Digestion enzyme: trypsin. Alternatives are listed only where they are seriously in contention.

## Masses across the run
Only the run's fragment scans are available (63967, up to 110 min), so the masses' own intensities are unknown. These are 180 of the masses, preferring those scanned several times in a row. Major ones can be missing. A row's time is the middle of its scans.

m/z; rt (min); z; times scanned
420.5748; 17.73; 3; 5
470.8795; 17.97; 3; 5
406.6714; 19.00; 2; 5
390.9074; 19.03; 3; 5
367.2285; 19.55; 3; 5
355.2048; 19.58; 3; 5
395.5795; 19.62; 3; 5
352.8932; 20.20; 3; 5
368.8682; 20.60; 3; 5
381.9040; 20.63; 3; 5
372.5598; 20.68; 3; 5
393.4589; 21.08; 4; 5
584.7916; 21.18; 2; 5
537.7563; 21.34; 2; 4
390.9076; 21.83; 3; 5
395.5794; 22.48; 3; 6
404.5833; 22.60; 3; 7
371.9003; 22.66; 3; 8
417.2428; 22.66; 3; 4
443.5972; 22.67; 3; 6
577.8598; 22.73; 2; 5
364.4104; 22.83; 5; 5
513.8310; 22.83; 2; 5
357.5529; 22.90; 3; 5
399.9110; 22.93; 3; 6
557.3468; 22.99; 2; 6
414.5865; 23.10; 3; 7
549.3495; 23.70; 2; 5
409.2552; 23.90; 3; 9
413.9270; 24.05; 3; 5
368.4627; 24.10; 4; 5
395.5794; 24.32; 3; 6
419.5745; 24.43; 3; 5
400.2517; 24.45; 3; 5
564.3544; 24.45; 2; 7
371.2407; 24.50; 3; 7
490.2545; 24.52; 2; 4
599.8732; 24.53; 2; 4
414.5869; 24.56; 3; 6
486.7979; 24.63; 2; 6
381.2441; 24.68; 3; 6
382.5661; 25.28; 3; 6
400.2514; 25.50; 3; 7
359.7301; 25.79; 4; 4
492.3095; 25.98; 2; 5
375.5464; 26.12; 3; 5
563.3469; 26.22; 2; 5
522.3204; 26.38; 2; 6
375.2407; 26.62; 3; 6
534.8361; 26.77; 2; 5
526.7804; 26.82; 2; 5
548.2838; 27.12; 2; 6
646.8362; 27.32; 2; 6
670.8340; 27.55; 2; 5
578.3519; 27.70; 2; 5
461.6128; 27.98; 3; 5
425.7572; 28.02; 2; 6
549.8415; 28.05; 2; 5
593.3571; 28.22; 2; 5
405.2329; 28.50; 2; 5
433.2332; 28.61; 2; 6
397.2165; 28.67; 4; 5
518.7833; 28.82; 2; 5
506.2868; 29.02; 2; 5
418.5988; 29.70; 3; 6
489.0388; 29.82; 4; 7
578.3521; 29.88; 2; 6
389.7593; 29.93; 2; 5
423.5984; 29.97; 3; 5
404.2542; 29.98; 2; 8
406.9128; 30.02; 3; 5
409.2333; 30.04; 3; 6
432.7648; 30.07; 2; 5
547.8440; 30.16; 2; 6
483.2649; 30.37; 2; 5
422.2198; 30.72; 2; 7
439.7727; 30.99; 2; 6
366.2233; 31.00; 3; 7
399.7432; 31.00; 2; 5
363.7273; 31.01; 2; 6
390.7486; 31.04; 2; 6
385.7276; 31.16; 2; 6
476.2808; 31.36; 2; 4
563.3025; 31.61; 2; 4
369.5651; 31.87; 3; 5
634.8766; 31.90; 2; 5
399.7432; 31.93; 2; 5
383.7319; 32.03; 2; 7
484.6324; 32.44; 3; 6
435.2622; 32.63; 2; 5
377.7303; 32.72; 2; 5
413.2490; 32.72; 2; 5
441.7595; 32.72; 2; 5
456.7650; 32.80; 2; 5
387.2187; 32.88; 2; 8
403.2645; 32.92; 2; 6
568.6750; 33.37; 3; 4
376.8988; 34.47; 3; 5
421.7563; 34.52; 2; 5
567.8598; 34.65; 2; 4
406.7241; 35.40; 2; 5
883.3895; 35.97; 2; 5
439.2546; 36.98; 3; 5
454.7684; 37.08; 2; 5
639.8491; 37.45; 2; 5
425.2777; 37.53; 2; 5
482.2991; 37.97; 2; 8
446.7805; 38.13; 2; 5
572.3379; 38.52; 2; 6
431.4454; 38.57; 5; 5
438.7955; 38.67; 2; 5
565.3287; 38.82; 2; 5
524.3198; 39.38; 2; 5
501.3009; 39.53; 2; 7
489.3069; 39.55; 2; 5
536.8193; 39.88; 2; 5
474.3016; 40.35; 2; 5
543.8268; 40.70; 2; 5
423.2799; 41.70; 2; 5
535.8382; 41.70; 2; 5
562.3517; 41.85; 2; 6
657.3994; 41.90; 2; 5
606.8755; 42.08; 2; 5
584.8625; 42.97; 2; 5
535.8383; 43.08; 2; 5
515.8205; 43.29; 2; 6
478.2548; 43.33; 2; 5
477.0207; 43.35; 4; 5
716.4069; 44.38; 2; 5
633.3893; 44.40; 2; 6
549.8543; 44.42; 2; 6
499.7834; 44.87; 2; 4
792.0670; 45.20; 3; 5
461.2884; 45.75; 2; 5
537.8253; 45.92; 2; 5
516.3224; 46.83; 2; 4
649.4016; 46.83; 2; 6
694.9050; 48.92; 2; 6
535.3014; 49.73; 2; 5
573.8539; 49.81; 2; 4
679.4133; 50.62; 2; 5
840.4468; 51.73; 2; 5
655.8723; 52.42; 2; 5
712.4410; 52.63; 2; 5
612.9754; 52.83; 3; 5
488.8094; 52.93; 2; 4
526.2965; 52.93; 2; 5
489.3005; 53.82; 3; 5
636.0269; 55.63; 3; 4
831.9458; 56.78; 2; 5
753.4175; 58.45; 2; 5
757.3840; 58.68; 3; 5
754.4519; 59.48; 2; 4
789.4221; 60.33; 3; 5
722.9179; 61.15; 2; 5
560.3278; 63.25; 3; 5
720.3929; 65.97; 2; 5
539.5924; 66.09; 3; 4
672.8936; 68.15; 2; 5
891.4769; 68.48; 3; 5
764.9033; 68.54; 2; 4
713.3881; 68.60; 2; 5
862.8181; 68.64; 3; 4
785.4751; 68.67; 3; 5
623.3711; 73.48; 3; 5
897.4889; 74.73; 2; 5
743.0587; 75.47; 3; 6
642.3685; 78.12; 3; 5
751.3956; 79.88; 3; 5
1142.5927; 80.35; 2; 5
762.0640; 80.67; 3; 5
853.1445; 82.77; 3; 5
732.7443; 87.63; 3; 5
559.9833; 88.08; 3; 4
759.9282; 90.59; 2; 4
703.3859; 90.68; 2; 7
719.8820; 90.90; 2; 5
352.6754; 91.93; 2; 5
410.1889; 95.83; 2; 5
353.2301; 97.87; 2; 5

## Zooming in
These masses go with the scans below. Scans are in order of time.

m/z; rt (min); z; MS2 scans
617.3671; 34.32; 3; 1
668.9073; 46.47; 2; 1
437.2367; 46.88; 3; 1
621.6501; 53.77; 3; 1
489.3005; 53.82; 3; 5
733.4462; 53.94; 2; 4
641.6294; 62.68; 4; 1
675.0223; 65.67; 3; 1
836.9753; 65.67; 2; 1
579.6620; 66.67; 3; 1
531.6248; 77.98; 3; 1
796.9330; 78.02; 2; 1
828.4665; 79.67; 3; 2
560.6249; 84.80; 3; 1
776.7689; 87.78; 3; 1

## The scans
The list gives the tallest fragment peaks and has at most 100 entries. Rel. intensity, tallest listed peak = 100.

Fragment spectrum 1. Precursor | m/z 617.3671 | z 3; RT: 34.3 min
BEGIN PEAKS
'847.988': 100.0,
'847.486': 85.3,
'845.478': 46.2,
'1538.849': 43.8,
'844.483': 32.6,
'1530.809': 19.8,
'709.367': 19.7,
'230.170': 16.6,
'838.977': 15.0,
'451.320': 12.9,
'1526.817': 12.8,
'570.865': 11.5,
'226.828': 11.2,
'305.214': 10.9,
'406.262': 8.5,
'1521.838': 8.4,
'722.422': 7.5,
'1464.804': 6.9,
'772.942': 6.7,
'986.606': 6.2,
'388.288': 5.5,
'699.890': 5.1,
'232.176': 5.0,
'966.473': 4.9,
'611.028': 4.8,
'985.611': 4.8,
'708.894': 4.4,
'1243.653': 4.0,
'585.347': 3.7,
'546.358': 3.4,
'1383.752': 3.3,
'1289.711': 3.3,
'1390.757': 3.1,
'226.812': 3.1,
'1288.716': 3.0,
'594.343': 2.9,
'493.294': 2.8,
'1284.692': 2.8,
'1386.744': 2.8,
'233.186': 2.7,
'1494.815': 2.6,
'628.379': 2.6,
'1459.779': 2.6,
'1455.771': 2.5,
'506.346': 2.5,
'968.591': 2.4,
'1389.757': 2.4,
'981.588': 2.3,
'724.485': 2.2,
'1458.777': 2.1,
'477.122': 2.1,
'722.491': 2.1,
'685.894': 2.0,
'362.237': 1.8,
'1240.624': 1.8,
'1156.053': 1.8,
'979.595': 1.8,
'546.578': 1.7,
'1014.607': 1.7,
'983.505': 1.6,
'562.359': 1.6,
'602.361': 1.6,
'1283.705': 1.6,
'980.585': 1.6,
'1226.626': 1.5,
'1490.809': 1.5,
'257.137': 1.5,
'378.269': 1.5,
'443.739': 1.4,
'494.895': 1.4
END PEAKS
Matched peaks:
y1 +K[+304.2071] 451.320
y3^2 +QK[+304.2071] 506.346
y4^2 +E 570.865
y5^2 +D 628.379
y7^2 +ST 722.422
b1 +[+304.2071]-T 406.262
b2 +S 493.294
b3 +T 594.343
b4 +D 709.367
b6 +EQ 966.473
b7^2 +K[+304.2071] 699.890
a1 378.269
prec-H2O^3 611.028
intact tag 305.214
Possible sequences:
#1 [+304.2071]-TSTDEQK[+304.2071]K[+304.2071] via the M+1 peak - 90%

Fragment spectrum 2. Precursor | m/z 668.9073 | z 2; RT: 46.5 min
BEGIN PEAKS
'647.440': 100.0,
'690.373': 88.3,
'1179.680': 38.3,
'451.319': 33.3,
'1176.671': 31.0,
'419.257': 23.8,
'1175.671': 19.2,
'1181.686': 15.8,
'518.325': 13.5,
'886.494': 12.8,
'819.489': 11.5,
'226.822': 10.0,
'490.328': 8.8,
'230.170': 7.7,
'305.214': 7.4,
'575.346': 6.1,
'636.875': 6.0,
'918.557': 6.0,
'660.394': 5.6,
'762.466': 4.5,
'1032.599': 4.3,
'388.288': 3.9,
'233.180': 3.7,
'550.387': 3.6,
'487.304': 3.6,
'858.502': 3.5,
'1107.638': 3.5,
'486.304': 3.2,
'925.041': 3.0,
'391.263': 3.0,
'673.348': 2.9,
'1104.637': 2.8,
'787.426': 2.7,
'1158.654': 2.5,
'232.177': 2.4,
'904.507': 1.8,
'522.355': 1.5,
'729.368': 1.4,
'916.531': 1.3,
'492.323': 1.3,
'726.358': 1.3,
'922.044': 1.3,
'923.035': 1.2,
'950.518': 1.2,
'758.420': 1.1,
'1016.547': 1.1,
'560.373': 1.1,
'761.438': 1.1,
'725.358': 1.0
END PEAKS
Matched peaks:
y1 +K[+304.2071] 451.319
y2 +V 550.387
y3 +P 647.440
y4 +D 762.466
y5 +G 819.489
y6 +V 918.557
b1 +[+304.2071]-N 419.257
b2 +V 518.325
b3 +G 575.346
b4 +D 690.373
b5 +P 787.426
b6 +V 886.494
b4-NH3 673.348
a1 391.263
a2 490.328
a6 858.502
prec-NH3^2 660.394
intact tag 305.214
Possible sequences:
#1 [+304.2071]-NVGDPVK[+304.2071] - 99%

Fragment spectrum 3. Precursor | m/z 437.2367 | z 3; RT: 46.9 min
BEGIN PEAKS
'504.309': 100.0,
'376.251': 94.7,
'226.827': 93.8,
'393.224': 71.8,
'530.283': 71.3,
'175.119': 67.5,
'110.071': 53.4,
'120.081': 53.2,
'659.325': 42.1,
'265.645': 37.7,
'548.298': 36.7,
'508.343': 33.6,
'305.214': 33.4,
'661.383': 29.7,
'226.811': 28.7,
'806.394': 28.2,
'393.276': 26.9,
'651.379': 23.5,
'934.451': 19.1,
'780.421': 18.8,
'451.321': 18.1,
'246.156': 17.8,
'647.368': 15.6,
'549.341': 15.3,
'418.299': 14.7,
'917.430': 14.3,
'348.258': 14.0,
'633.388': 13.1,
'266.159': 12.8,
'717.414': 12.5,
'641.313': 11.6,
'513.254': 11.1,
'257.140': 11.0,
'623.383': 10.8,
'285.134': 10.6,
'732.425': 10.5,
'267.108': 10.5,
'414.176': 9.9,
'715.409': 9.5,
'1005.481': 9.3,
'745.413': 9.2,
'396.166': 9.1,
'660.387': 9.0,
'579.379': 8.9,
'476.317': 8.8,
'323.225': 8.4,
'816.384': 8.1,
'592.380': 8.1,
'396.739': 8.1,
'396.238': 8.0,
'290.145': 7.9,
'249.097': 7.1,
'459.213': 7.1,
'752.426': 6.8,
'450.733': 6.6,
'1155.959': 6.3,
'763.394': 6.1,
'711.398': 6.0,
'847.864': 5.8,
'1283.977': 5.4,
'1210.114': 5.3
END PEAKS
Matched peaks:
y1 +R 175.119
y2 +A 246.156
y3 +F 393.224
y4 +H 530.283
y4^2 265.645
y5 +E 659.325
y6 +F 806.394
y7 +Q 934.451
b1 +[+304.2071]-A 376.251
b2 +Q 504.309
b3 +F 651.379
b4 +E 780.421
y4-NH3 513.254
y5-H2O 641.313
y7-NH3 917.430
y7-NH3^2 459.213
b4-NH3 763.394
b5-NH3^2 450.733
a1 348.258
a2 476.317
a3 623.383
a4 752.426
internal EH-H2O 249.097
internal HF-CO 257.140
internal EH 267.108
internal HF 285.134
internal FEH-H2O 396.166
internal FEH 414.176
H immonium 110.071
F immonium 120.081
intact tag 305.214
Possible sequences:
#1 [+304.2071]-AQFEHFAR - 99%

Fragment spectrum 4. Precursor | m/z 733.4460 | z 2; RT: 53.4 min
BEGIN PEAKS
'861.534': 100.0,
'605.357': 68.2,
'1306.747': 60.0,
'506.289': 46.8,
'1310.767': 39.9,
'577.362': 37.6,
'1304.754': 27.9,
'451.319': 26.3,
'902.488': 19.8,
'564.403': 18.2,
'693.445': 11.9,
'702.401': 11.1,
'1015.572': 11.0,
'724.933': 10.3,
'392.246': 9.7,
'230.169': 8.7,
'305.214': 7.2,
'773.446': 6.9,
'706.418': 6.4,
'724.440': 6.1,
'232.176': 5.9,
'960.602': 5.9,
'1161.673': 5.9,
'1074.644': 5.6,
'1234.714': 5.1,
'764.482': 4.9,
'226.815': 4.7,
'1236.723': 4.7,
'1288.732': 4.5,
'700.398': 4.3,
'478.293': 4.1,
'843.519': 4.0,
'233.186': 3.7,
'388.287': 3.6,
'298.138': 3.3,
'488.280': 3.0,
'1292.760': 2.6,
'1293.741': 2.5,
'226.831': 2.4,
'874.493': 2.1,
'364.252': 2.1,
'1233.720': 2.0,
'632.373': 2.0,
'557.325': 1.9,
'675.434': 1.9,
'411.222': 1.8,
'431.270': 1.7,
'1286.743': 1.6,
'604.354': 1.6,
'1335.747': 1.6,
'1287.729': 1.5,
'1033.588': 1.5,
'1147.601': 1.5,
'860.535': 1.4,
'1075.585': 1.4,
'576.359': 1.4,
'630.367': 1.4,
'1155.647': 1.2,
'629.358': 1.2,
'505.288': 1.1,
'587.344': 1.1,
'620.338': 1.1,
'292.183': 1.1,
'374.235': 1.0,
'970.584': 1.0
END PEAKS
Matched peaks:
y1 +K[+304.2071] 451.319
y2 +L 564.403
y3 +E 693.445
y4 +A 764.482
y5 +P 861.534
y5^2 431.270
y6 +V 960.602
y7 +N 1074.644
b1 +[+304.2071]-S 392.246
b2 +N 506.289
b3 +V 605.357
b5 +PA 773.446
b6 +E 902.488
b7 +L 1015.572
y3-H2O 675.434
y4-NH3^2 374.235
y5-H2O 843.519
b2-H2O 488.280
b3-H2O 587.344
a1 364.252
a2 478.293
a3 577.362
a6 874.493
prec-H2O^2 724.440
prec-NH3^2 724.933
internal PAE 298.138
internal PAEL 411.222
intact tag 305.214
Possible sequences:
#1 [+304.2071]-SNVPAELK[+304.2071] - 99%

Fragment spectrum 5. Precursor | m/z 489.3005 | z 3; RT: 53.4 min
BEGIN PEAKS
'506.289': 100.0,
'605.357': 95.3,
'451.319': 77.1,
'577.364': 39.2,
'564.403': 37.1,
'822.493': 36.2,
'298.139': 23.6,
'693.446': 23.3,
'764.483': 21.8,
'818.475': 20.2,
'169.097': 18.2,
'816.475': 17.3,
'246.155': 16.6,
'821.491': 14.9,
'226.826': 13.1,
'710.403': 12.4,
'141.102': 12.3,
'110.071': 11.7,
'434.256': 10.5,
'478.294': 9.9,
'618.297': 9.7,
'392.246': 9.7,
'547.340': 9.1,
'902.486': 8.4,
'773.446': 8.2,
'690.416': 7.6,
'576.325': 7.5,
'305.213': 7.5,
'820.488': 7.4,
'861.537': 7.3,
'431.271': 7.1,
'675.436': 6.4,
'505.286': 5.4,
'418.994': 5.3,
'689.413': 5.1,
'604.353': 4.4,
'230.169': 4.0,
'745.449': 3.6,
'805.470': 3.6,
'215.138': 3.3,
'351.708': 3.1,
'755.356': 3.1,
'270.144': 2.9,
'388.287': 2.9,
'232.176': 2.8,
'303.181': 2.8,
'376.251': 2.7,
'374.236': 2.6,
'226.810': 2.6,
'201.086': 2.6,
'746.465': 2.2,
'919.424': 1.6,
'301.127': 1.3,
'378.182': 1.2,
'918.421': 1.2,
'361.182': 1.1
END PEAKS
Same neutral mass as scan 4, in a different charge state and at about the same time. Recurring here: that scan's b5, b6, y1, y2, y3, y4, y5 and y5^2.
Matched peaks:
y1 +K[+304.2071] 451.319
y2 +L 564.403
y3 +E 693.446
y4 +A 764.483
y5 +P 861.537
y5^2 431.271
b1 +[+304.2071]-S 392.246
b2 +N 506.289
b3 +V 605.357
b5 +PA 773.446
b6 +E 902.486
y3-H2O 675.436
y4-H2O 746.465
y4-NH3^2 374.236
a2 478.294
a3 577.364
a5 745.449
internal PA-CO 141.102
internal PA 169.097
internal AE 201.086
internal PAE 298.139
intact tag 305.213
Possible sequences:
#1 [+304.2071]-SNVPAELK[+304.2071] - 99%
Likely also present: [+304.2071]-EIYHAWDAR/3 at m/z 488.92, with y2 246.155, y3 361.182, b2 547.340, y5 618.297, b3 710.403, y6 755.356, y7 918.421

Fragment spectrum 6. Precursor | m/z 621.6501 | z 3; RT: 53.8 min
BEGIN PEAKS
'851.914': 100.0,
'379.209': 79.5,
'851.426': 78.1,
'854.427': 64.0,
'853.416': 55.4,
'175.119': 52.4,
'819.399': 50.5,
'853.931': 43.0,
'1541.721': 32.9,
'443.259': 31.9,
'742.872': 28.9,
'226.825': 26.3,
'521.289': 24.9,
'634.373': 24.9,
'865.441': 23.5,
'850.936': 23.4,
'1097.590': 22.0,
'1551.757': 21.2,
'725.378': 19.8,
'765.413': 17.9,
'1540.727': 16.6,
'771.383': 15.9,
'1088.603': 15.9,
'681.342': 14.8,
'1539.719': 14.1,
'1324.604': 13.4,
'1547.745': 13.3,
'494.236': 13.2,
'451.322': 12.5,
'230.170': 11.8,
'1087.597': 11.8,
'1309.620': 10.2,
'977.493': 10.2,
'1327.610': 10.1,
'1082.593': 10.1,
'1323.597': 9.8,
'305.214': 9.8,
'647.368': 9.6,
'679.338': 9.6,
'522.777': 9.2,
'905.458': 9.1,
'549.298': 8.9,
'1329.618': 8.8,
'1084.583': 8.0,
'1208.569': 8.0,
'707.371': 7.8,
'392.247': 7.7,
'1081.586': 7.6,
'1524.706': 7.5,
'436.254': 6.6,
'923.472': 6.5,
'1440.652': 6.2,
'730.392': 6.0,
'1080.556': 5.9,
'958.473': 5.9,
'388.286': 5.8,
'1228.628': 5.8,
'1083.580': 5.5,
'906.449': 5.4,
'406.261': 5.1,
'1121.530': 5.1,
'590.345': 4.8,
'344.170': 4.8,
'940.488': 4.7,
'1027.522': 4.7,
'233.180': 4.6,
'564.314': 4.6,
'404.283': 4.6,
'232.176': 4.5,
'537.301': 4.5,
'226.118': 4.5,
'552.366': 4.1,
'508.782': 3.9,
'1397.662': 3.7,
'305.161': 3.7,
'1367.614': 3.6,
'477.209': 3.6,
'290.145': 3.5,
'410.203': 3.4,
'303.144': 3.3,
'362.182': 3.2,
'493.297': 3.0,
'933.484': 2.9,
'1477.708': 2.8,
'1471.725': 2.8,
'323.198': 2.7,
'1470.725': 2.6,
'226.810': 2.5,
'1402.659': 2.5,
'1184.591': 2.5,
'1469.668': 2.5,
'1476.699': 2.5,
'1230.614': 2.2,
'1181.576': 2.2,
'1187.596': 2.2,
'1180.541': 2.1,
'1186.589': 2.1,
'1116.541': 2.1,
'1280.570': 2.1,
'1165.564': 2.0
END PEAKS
Matched peaks:
y1 +R 175.119
y3 +GF 379.209
y4 +D 494.236
y7 +PVE 819.399
y7^2 410.203
b1 +[+304.2071]-T 406.261
b2 +M 537.301
b4 +TS 725.378
b6^2 +YR 522.777
b10^2 742.872
b11^2 +G 771.383
y2-NH3 305.161
y3-NH3 362.182
y4-NH3 477.209
y8-NH3 958.473
y9-NH3 1121.530
y10-NH3 1208.569
y11-NH3 1309.620
y12-NH3 1440.652
b4-H2O 707.371
b6-NH3 1027.522
intact tag 305.214
Possible sequences:
#1 [+304.2071]-TMTSYRPVEDGFR - 98%

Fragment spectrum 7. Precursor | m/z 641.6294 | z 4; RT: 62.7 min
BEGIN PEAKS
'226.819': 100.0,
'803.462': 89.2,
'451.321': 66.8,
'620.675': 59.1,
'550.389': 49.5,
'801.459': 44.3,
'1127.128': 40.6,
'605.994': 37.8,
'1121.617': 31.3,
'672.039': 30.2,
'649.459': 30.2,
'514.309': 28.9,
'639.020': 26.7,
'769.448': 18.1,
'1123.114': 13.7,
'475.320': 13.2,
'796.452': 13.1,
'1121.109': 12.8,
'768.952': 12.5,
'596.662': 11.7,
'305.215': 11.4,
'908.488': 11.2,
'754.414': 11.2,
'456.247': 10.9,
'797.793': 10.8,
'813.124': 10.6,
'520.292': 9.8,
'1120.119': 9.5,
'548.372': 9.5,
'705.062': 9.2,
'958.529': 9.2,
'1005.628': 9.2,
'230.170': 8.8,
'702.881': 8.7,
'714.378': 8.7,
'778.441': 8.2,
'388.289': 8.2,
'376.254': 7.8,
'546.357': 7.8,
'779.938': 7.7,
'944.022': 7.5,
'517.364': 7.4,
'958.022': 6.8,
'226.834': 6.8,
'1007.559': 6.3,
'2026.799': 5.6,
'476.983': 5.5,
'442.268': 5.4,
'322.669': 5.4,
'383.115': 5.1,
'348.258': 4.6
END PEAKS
Matched peaks:
y1 +K[+304.2071] 451.321
y2 +V 550.389
y3 +V 649.459
y7^2 514.309
b1 +[+304.2071]-A 376.254
b2 +V 475.320
b3 +A 546.357
b6 +EGA 803.462
b10^2 768.952
b13^2 +GAE[+21.9819] 908.488
b14^2 +V 958.022
b15^2 +V 1007.559
a1 348.258
intact tag 305.215
b10^2 M+1 769.448
b14^2 M+1 958.529
Possible sequences:
#1 [+304.2071]-AVAEGASK[+304.2071]VDGAEVVVK[+304.2071] plus a sodium ion in place of a proton (+21.982 Da), site not determined - 90%

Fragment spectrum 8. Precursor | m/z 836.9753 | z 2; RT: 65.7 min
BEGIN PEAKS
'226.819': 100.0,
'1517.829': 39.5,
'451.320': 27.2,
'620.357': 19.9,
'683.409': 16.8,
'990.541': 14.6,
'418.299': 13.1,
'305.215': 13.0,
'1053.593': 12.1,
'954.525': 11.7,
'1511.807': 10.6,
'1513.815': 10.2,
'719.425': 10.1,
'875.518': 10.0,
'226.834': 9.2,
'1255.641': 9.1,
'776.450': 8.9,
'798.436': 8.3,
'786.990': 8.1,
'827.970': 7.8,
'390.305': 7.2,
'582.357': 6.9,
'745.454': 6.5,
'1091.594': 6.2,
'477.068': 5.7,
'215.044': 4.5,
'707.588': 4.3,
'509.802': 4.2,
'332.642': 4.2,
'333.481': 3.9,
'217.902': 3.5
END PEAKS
Matched peaks:
y1 +K[+304.2071] 451.320
y2 +M 582.357
y3 +T 683.409
y4 +D 798.436
y6 +GV 954.525
y7 +V 1053.593
y9 +SD 1255.641
b1 +[+304.2071]-L 418.299
b3 +SD 620.357
b4 +V 719.425
b5 +G 776.450
b6 +V 875.518
b7 +D 990.541
b8 +T 1091.594
a1 390.305
prec-H2O^2 827.970
intact tag 305.215
Possible sequences:
#1 [+304.2071]-LSDVGVDTMK[+304.2071] - 99%

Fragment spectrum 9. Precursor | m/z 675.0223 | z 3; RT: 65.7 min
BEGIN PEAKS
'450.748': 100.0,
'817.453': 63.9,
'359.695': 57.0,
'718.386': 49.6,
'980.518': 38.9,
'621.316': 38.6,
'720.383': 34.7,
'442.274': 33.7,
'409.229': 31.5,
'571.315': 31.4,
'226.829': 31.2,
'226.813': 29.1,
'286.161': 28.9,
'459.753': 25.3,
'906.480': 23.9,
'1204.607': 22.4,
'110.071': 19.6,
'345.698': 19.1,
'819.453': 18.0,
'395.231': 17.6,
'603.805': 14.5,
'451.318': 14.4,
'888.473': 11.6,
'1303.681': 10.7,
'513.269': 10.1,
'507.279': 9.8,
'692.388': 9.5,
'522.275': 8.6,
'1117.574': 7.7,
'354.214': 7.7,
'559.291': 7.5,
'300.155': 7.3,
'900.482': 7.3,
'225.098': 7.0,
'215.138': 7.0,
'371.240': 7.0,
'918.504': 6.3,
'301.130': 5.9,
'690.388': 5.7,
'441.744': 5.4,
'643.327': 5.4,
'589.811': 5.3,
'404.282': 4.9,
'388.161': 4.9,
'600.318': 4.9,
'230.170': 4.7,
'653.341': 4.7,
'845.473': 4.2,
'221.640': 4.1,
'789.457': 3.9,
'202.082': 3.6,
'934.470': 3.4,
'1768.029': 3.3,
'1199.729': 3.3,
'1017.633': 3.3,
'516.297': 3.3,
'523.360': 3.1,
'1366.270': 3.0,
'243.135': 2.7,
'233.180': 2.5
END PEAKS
Matched peaks:
y3 +PVR 371.240
y4 +A 442.274
y4^2 221.640
y5 +E 571.315
y5^2 286.161
y6 +F 718.386
y6^2 359.695
y7 +V 817.453
y7^2 409.229
y8 +Y 980.518
y9 +H 1117.574
y9^2 559.291
y10 +S 1204.607
y11 +V 1303.681
b2 +[+304.2071]-SD 507.279
b3 +N 621.316
b4 +V 720.383
b5 +V 819.453
b6 +S 906.480
b7^2 +H 522.275
b8^2 +Y 603.805
b9^2 +V 653.341
y3-NH3 354.214
y11-H2O^2 643.327
b6-H2O 888.473
b7-H2O^2 513.269
a4 692.388
internal SH 225.098
internal HY 301.130
internal SHY 388.161
H immonium 110.071
Possible sequences:
#1 [+304.2071]-SDNVVSHYVFEAPVR - 99%

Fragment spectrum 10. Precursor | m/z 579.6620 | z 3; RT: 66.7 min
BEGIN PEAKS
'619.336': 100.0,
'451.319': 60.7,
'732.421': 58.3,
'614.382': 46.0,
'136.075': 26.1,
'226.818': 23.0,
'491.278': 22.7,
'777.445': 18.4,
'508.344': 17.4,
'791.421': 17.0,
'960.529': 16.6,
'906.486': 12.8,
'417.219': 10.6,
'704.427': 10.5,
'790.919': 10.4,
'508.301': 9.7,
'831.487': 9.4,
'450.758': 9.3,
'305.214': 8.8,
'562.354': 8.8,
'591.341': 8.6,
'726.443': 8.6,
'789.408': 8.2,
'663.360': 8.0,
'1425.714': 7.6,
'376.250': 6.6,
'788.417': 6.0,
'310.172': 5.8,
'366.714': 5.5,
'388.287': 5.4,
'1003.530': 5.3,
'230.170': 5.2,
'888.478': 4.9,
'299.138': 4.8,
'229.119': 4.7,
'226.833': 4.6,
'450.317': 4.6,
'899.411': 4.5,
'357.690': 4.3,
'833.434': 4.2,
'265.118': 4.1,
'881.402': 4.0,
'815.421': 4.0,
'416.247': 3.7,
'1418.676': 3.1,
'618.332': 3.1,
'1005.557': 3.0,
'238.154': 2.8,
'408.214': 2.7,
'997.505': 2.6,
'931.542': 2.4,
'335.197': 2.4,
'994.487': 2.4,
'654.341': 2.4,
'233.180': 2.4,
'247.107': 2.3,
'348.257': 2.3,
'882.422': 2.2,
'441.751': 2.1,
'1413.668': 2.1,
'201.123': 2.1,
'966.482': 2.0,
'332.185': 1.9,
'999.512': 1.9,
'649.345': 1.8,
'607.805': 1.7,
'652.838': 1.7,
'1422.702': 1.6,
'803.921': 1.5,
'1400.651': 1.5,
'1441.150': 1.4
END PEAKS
Matched peaks:
y1 +K[+304.2071] 451.319
y2 +Y 614.382
y3 +Y 777.445
y4 +E 906.486
y5 +V 1005.557
b1 +[+304.2071]-A 376.250
b2 +D 491.278
b3 +Q 619.336
b4 +I 732.421
b5 +V 831.487
b6 +E 960.529
y4-H2O 888.478
a1 348.257
a3 591.341
a4 704.427
internal VE-CO 201.123
internal VE 229.119
Y immonium 136.075
intact tag 305.214
Possible sequences:
#1 [+304.2071]-ADQIVEYYK[+304.2071] - 99%

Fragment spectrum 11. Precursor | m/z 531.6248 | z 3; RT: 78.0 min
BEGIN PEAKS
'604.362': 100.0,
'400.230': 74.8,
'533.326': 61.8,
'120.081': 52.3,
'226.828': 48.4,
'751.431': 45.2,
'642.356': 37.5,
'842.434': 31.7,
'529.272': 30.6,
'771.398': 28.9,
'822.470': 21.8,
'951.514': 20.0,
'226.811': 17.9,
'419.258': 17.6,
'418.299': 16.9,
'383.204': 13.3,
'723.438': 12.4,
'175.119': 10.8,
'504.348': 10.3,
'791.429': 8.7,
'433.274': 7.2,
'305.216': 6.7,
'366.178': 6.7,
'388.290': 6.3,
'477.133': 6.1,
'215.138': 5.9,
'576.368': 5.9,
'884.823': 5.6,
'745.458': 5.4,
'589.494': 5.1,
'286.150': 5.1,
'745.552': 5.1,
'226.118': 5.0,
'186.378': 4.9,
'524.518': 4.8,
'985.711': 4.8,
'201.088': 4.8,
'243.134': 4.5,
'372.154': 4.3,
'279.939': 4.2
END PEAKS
Matched peaks:
y1 +R 175.119
y3 +PQ 400.230
y4 +E 529.272
y5 +L 642.356
y6 +E 771.398
y7 +A 842.434
b1 +[+304.2071]-L 418.299
b2 +D 533.326
b3 +A 604.362
b4 +F 751.431
b5 +A 822.470
b6 +E 951.514
y2-NH3 286.150
y3-NH3 383.204
a3 576.368
a4 723.438
internal AE 201.088
internal EL-CO 215.138
internal PQ 226.118
internal EL 243.134
F immonium 120.081
intact tag 305.216
Possible sequences:
#1 [+304.2071]-LDAFAELEPQR - 99%

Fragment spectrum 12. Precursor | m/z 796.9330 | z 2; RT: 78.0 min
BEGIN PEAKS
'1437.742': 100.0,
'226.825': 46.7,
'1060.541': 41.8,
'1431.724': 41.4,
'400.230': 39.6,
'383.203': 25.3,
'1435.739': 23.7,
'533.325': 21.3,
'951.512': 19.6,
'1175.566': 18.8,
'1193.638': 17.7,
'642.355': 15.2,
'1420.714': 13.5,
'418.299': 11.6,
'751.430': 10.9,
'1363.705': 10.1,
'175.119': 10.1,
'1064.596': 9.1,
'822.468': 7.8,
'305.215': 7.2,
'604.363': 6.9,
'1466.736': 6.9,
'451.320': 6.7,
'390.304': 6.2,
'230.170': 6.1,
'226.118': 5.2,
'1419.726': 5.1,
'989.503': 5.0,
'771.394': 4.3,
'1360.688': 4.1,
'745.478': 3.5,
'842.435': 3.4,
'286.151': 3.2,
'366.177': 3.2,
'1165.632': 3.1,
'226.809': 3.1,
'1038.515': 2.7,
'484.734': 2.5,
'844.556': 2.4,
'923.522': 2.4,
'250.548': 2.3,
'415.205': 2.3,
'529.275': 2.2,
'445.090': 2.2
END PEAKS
The same neutral mass as scan 11, at another charge and at about the same time. Recurring here: that scan's b5, b6, y1, y3, y4, y5, y6 and y7.
Matched peaks:
y1 +R 175.119
y3 +PQ 400.230
y4 +E 529.275
y5 +L 642.355
y6 +E 771.394
y7 +A 842.435
y8 +F 989.503
y9 +A 1060.541
y10 +D 1175.566
b1 +[+304.2071]-L 418.299
b2 +D 533.325
b3 +A 604.363
b4 +F 751.430
b5 +A 822.468
b6 +E 951.512
b7 +L 1064.596
b8 +E 1193.638
y2-NH3 286.151
y3-NH3 383.203
a1 390.304
a6 923.522
internal PQ 226.118
intact tag 305.215
Possible sequences:
#1 [+304.2071]-LDAFAELEPQR - 99%

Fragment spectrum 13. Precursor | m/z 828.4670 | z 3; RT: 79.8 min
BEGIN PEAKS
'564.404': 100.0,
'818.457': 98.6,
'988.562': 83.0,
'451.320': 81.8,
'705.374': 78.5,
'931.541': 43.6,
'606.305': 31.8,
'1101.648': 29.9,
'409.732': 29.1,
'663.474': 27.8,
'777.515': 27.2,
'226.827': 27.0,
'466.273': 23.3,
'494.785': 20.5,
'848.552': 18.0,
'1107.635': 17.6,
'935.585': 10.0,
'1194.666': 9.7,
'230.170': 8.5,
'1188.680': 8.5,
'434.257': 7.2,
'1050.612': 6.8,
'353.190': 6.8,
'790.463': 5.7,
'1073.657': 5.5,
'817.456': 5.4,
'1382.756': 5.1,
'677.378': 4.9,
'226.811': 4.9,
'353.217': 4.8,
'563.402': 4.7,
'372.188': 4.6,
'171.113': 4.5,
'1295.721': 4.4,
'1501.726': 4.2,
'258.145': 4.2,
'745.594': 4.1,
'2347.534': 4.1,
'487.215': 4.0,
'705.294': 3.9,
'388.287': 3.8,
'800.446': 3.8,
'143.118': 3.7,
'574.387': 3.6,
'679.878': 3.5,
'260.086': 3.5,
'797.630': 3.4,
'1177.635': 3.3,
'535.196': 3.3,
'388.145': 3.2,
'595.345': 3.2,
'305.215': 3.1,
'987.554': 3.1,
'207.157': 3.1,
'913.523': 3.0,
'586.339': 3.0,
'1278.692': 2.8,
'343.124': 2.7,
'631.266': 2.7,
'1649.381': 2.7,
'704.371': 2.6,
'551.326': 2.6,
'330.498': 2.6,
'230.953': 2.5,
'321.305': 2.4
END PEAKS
Matched peaks:
y1 +K[+304.2071] 451.320
y2 +I 564.404
y3 +V 663.474
y4 +N 777.515
y5 +A 848.552
y6 +S 935.585
y7 +N[+0.9840] 1050.612
y8 +G 1107.635
y9 +S 1194.666
y10 +T 1295.721
y11 +S 1382.756
b1 +[+304.2071]-E 434.257
b3 +GD 606.305
b4 +V 705.374
b5 +L 818.457
b6 +L 931.541
b7 +G 988.562
b8 +I 1101.648
b9 +S 1188.680
y9-NH3 1177.635
y10-NH3 1278.692
b5-H2O 800.446
b6-H2O 913.523
a4 677.378
a5 790.463
a8 1073.657
internal LG-CO 143.118
internal LG 171.113
internal GIS 258.145
internal SGN[+0.9840] 260.086
internal SANV 372.188
internal N[+0.9840]SAN 388.145
intact tag 305.215
Possible sequences:
#1 [+304.2071]-EGDVLLGISTSGN[+0.9840]SANVIK[+304.2071] - 99%

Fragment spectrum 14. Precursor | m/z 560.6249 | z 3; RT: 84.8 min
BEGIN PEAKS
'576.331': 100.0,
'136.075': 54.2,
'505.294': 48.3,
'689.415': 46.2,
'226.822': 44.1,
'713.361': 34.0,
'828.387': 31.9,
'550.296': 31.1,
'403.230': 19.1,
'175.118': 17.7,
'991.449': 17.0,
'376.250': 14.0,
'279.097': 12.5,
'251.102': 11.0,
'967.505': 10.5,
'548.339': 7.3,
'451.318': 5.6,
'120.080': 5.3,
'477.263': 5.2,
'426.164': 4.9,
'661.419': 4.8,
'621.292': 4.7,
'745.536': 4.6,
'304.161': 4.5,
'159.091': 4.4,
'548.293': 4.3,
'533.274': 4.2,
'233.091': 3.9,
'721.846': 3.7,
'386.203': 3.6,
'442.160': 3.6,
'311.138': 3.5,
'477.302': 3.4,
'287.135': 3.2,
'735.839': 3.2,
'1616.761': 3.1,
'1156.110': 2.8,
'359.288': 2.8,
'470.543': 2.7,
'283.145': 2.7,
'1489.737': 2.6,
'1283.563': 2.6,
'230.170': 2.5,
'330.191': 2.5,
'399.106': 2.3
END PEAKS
Matched peaks:
y1 +R 175.118
y2 +E 304.161
y3 +V 403.230
y4 +F 550.296
y5 +Y 713.361
y6 +D 828.387
y7 +Y 991.449
b1 +[+304.2071]-A 376.250
b2 +E 505.294
b3 +A 576.331
b4 +L 689.415
b6 +YD 967.505
y2-NH3 287.135
y3-NH3 386.203
y4-NH3 533.274
a2 477.302
a3 548.339
a4 661.419
internal YD-CO 251.102
internal YD 279.097
internal YF-CO 283.145
internal YF 311.138
internal DYF 426.164
internal YDY 442.160
F immonium 120.080
Y immonium 136.075
Possible sequences:
#1 [+304.2071]-AEALYDYFVER - 99%

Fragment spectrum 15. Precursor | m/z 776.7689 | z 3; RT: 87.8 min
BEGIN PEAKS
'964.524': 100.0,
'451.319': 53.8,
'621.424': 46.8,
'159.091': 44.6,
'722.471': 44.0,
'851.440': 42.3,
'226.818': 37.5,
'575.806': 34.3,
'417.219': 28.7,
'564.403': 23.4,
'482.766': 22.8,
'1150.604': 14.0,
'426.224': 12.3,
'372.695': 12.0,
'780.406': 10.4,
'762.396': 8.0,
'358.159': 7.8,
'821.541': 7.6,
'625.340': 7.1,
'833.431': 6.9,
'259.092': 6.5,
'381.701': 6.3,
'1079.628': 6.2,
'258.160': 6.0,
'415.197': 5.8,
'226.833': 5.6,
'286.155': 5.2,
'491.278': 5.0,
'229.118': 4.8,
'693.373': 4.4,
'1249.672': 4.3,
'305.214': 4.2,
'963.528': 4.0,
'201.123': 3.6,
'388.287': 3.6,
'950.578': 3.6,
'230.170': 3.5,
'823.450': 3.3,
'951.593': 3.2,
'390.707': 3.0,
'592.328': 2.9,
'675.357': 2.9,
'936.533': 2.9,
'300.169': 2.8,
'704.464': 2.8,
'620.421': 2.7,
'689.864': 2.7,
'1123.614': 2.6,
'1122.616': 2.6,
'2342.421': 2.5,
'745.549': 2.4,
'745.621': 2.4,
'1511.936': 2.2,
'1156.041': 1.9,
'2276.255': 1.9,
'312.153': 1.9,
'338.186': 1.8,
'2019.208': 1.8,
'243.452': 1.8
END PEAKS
Matched peaks:
y1 +K[+304.2071] 451.319
y2 +L 564.403
y3 +G 621.424
y4 +T 722.471
y5 +V 821.541
y6 +E 950.578
y7 +E 1079.628
b2 +[+304.2071]-GE 491.278
b3 +T 592.328
b4 +T 693.373
b5 +S 780.406
b6 +A 851.440
b7 +L 964.524
b8 +W 1150.604
b9 +V 1249.672
y4-H2O 704.464
b4-H2O 675.357
b5-H2O 762.396
b6-H2O 833.431
a6 823.450
a7 936.533
a8 1122.616
internal VT 201.123
internal VE 229.118
internal WV-CO 258.160
internal EE 259.092
internal WV 286.155
internal LW 300.169
internal VEE 358.159
internal WVE 415.197
W immonium 159.091
intact tag 305.214
a8 M+1 1123.614
Possible sequences:
#1 [+304.2071]-GETTSALWVEEVTGLK[+304.2071] - 99%

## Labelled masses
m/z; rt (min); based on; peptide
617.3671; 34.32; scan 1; [+304.2071]-TSTDEQK[+304.2071]K[+304.2071] via the M+1 peak
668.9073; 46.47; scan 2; [+304.2071]-NVGDPVK[+304.2071]
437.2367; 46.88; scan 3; [+304.2071]-AQFEHFAR
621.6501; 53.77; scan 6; [+304.2071]-TMTSYRPVEDGFR
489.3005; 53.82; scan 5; [+304.2071]-SNVPAELK[+304.2071]
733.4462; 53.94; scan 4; [+304.2071]-SNVPAELK[+304.2071]
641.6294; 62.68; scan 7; [+304.2071]-AVAEGASK[+304.2071]VDGAEVVVK[+304.2071] plus a sodium ion in place of a proton (+21.982 Da), site not determined
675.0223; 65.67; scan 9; [+304.2071]-SDNVVSHYVFEAPVR
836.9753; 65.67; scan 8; [+304.2071]-LSDVGVDTMK[+304.2071]
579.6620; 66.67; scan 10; [+304.2071]-ADQIVEYYK[+304.2071]
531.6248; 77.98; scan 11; [+304.2071]-LDAFAELEPQR
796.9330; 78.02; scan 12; [+304.2071]-LDAFAELEPQR
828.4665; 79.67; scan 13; [+304.2071]-EGDVLLGISTSGN[+0.9840]SANVIK[+304.2071]
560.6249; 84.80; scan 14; [+304.2071]-AEALYDYFVER
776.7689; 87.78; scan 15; [+304.2071]-GETTSALWVEEVTGLK[+304.2071]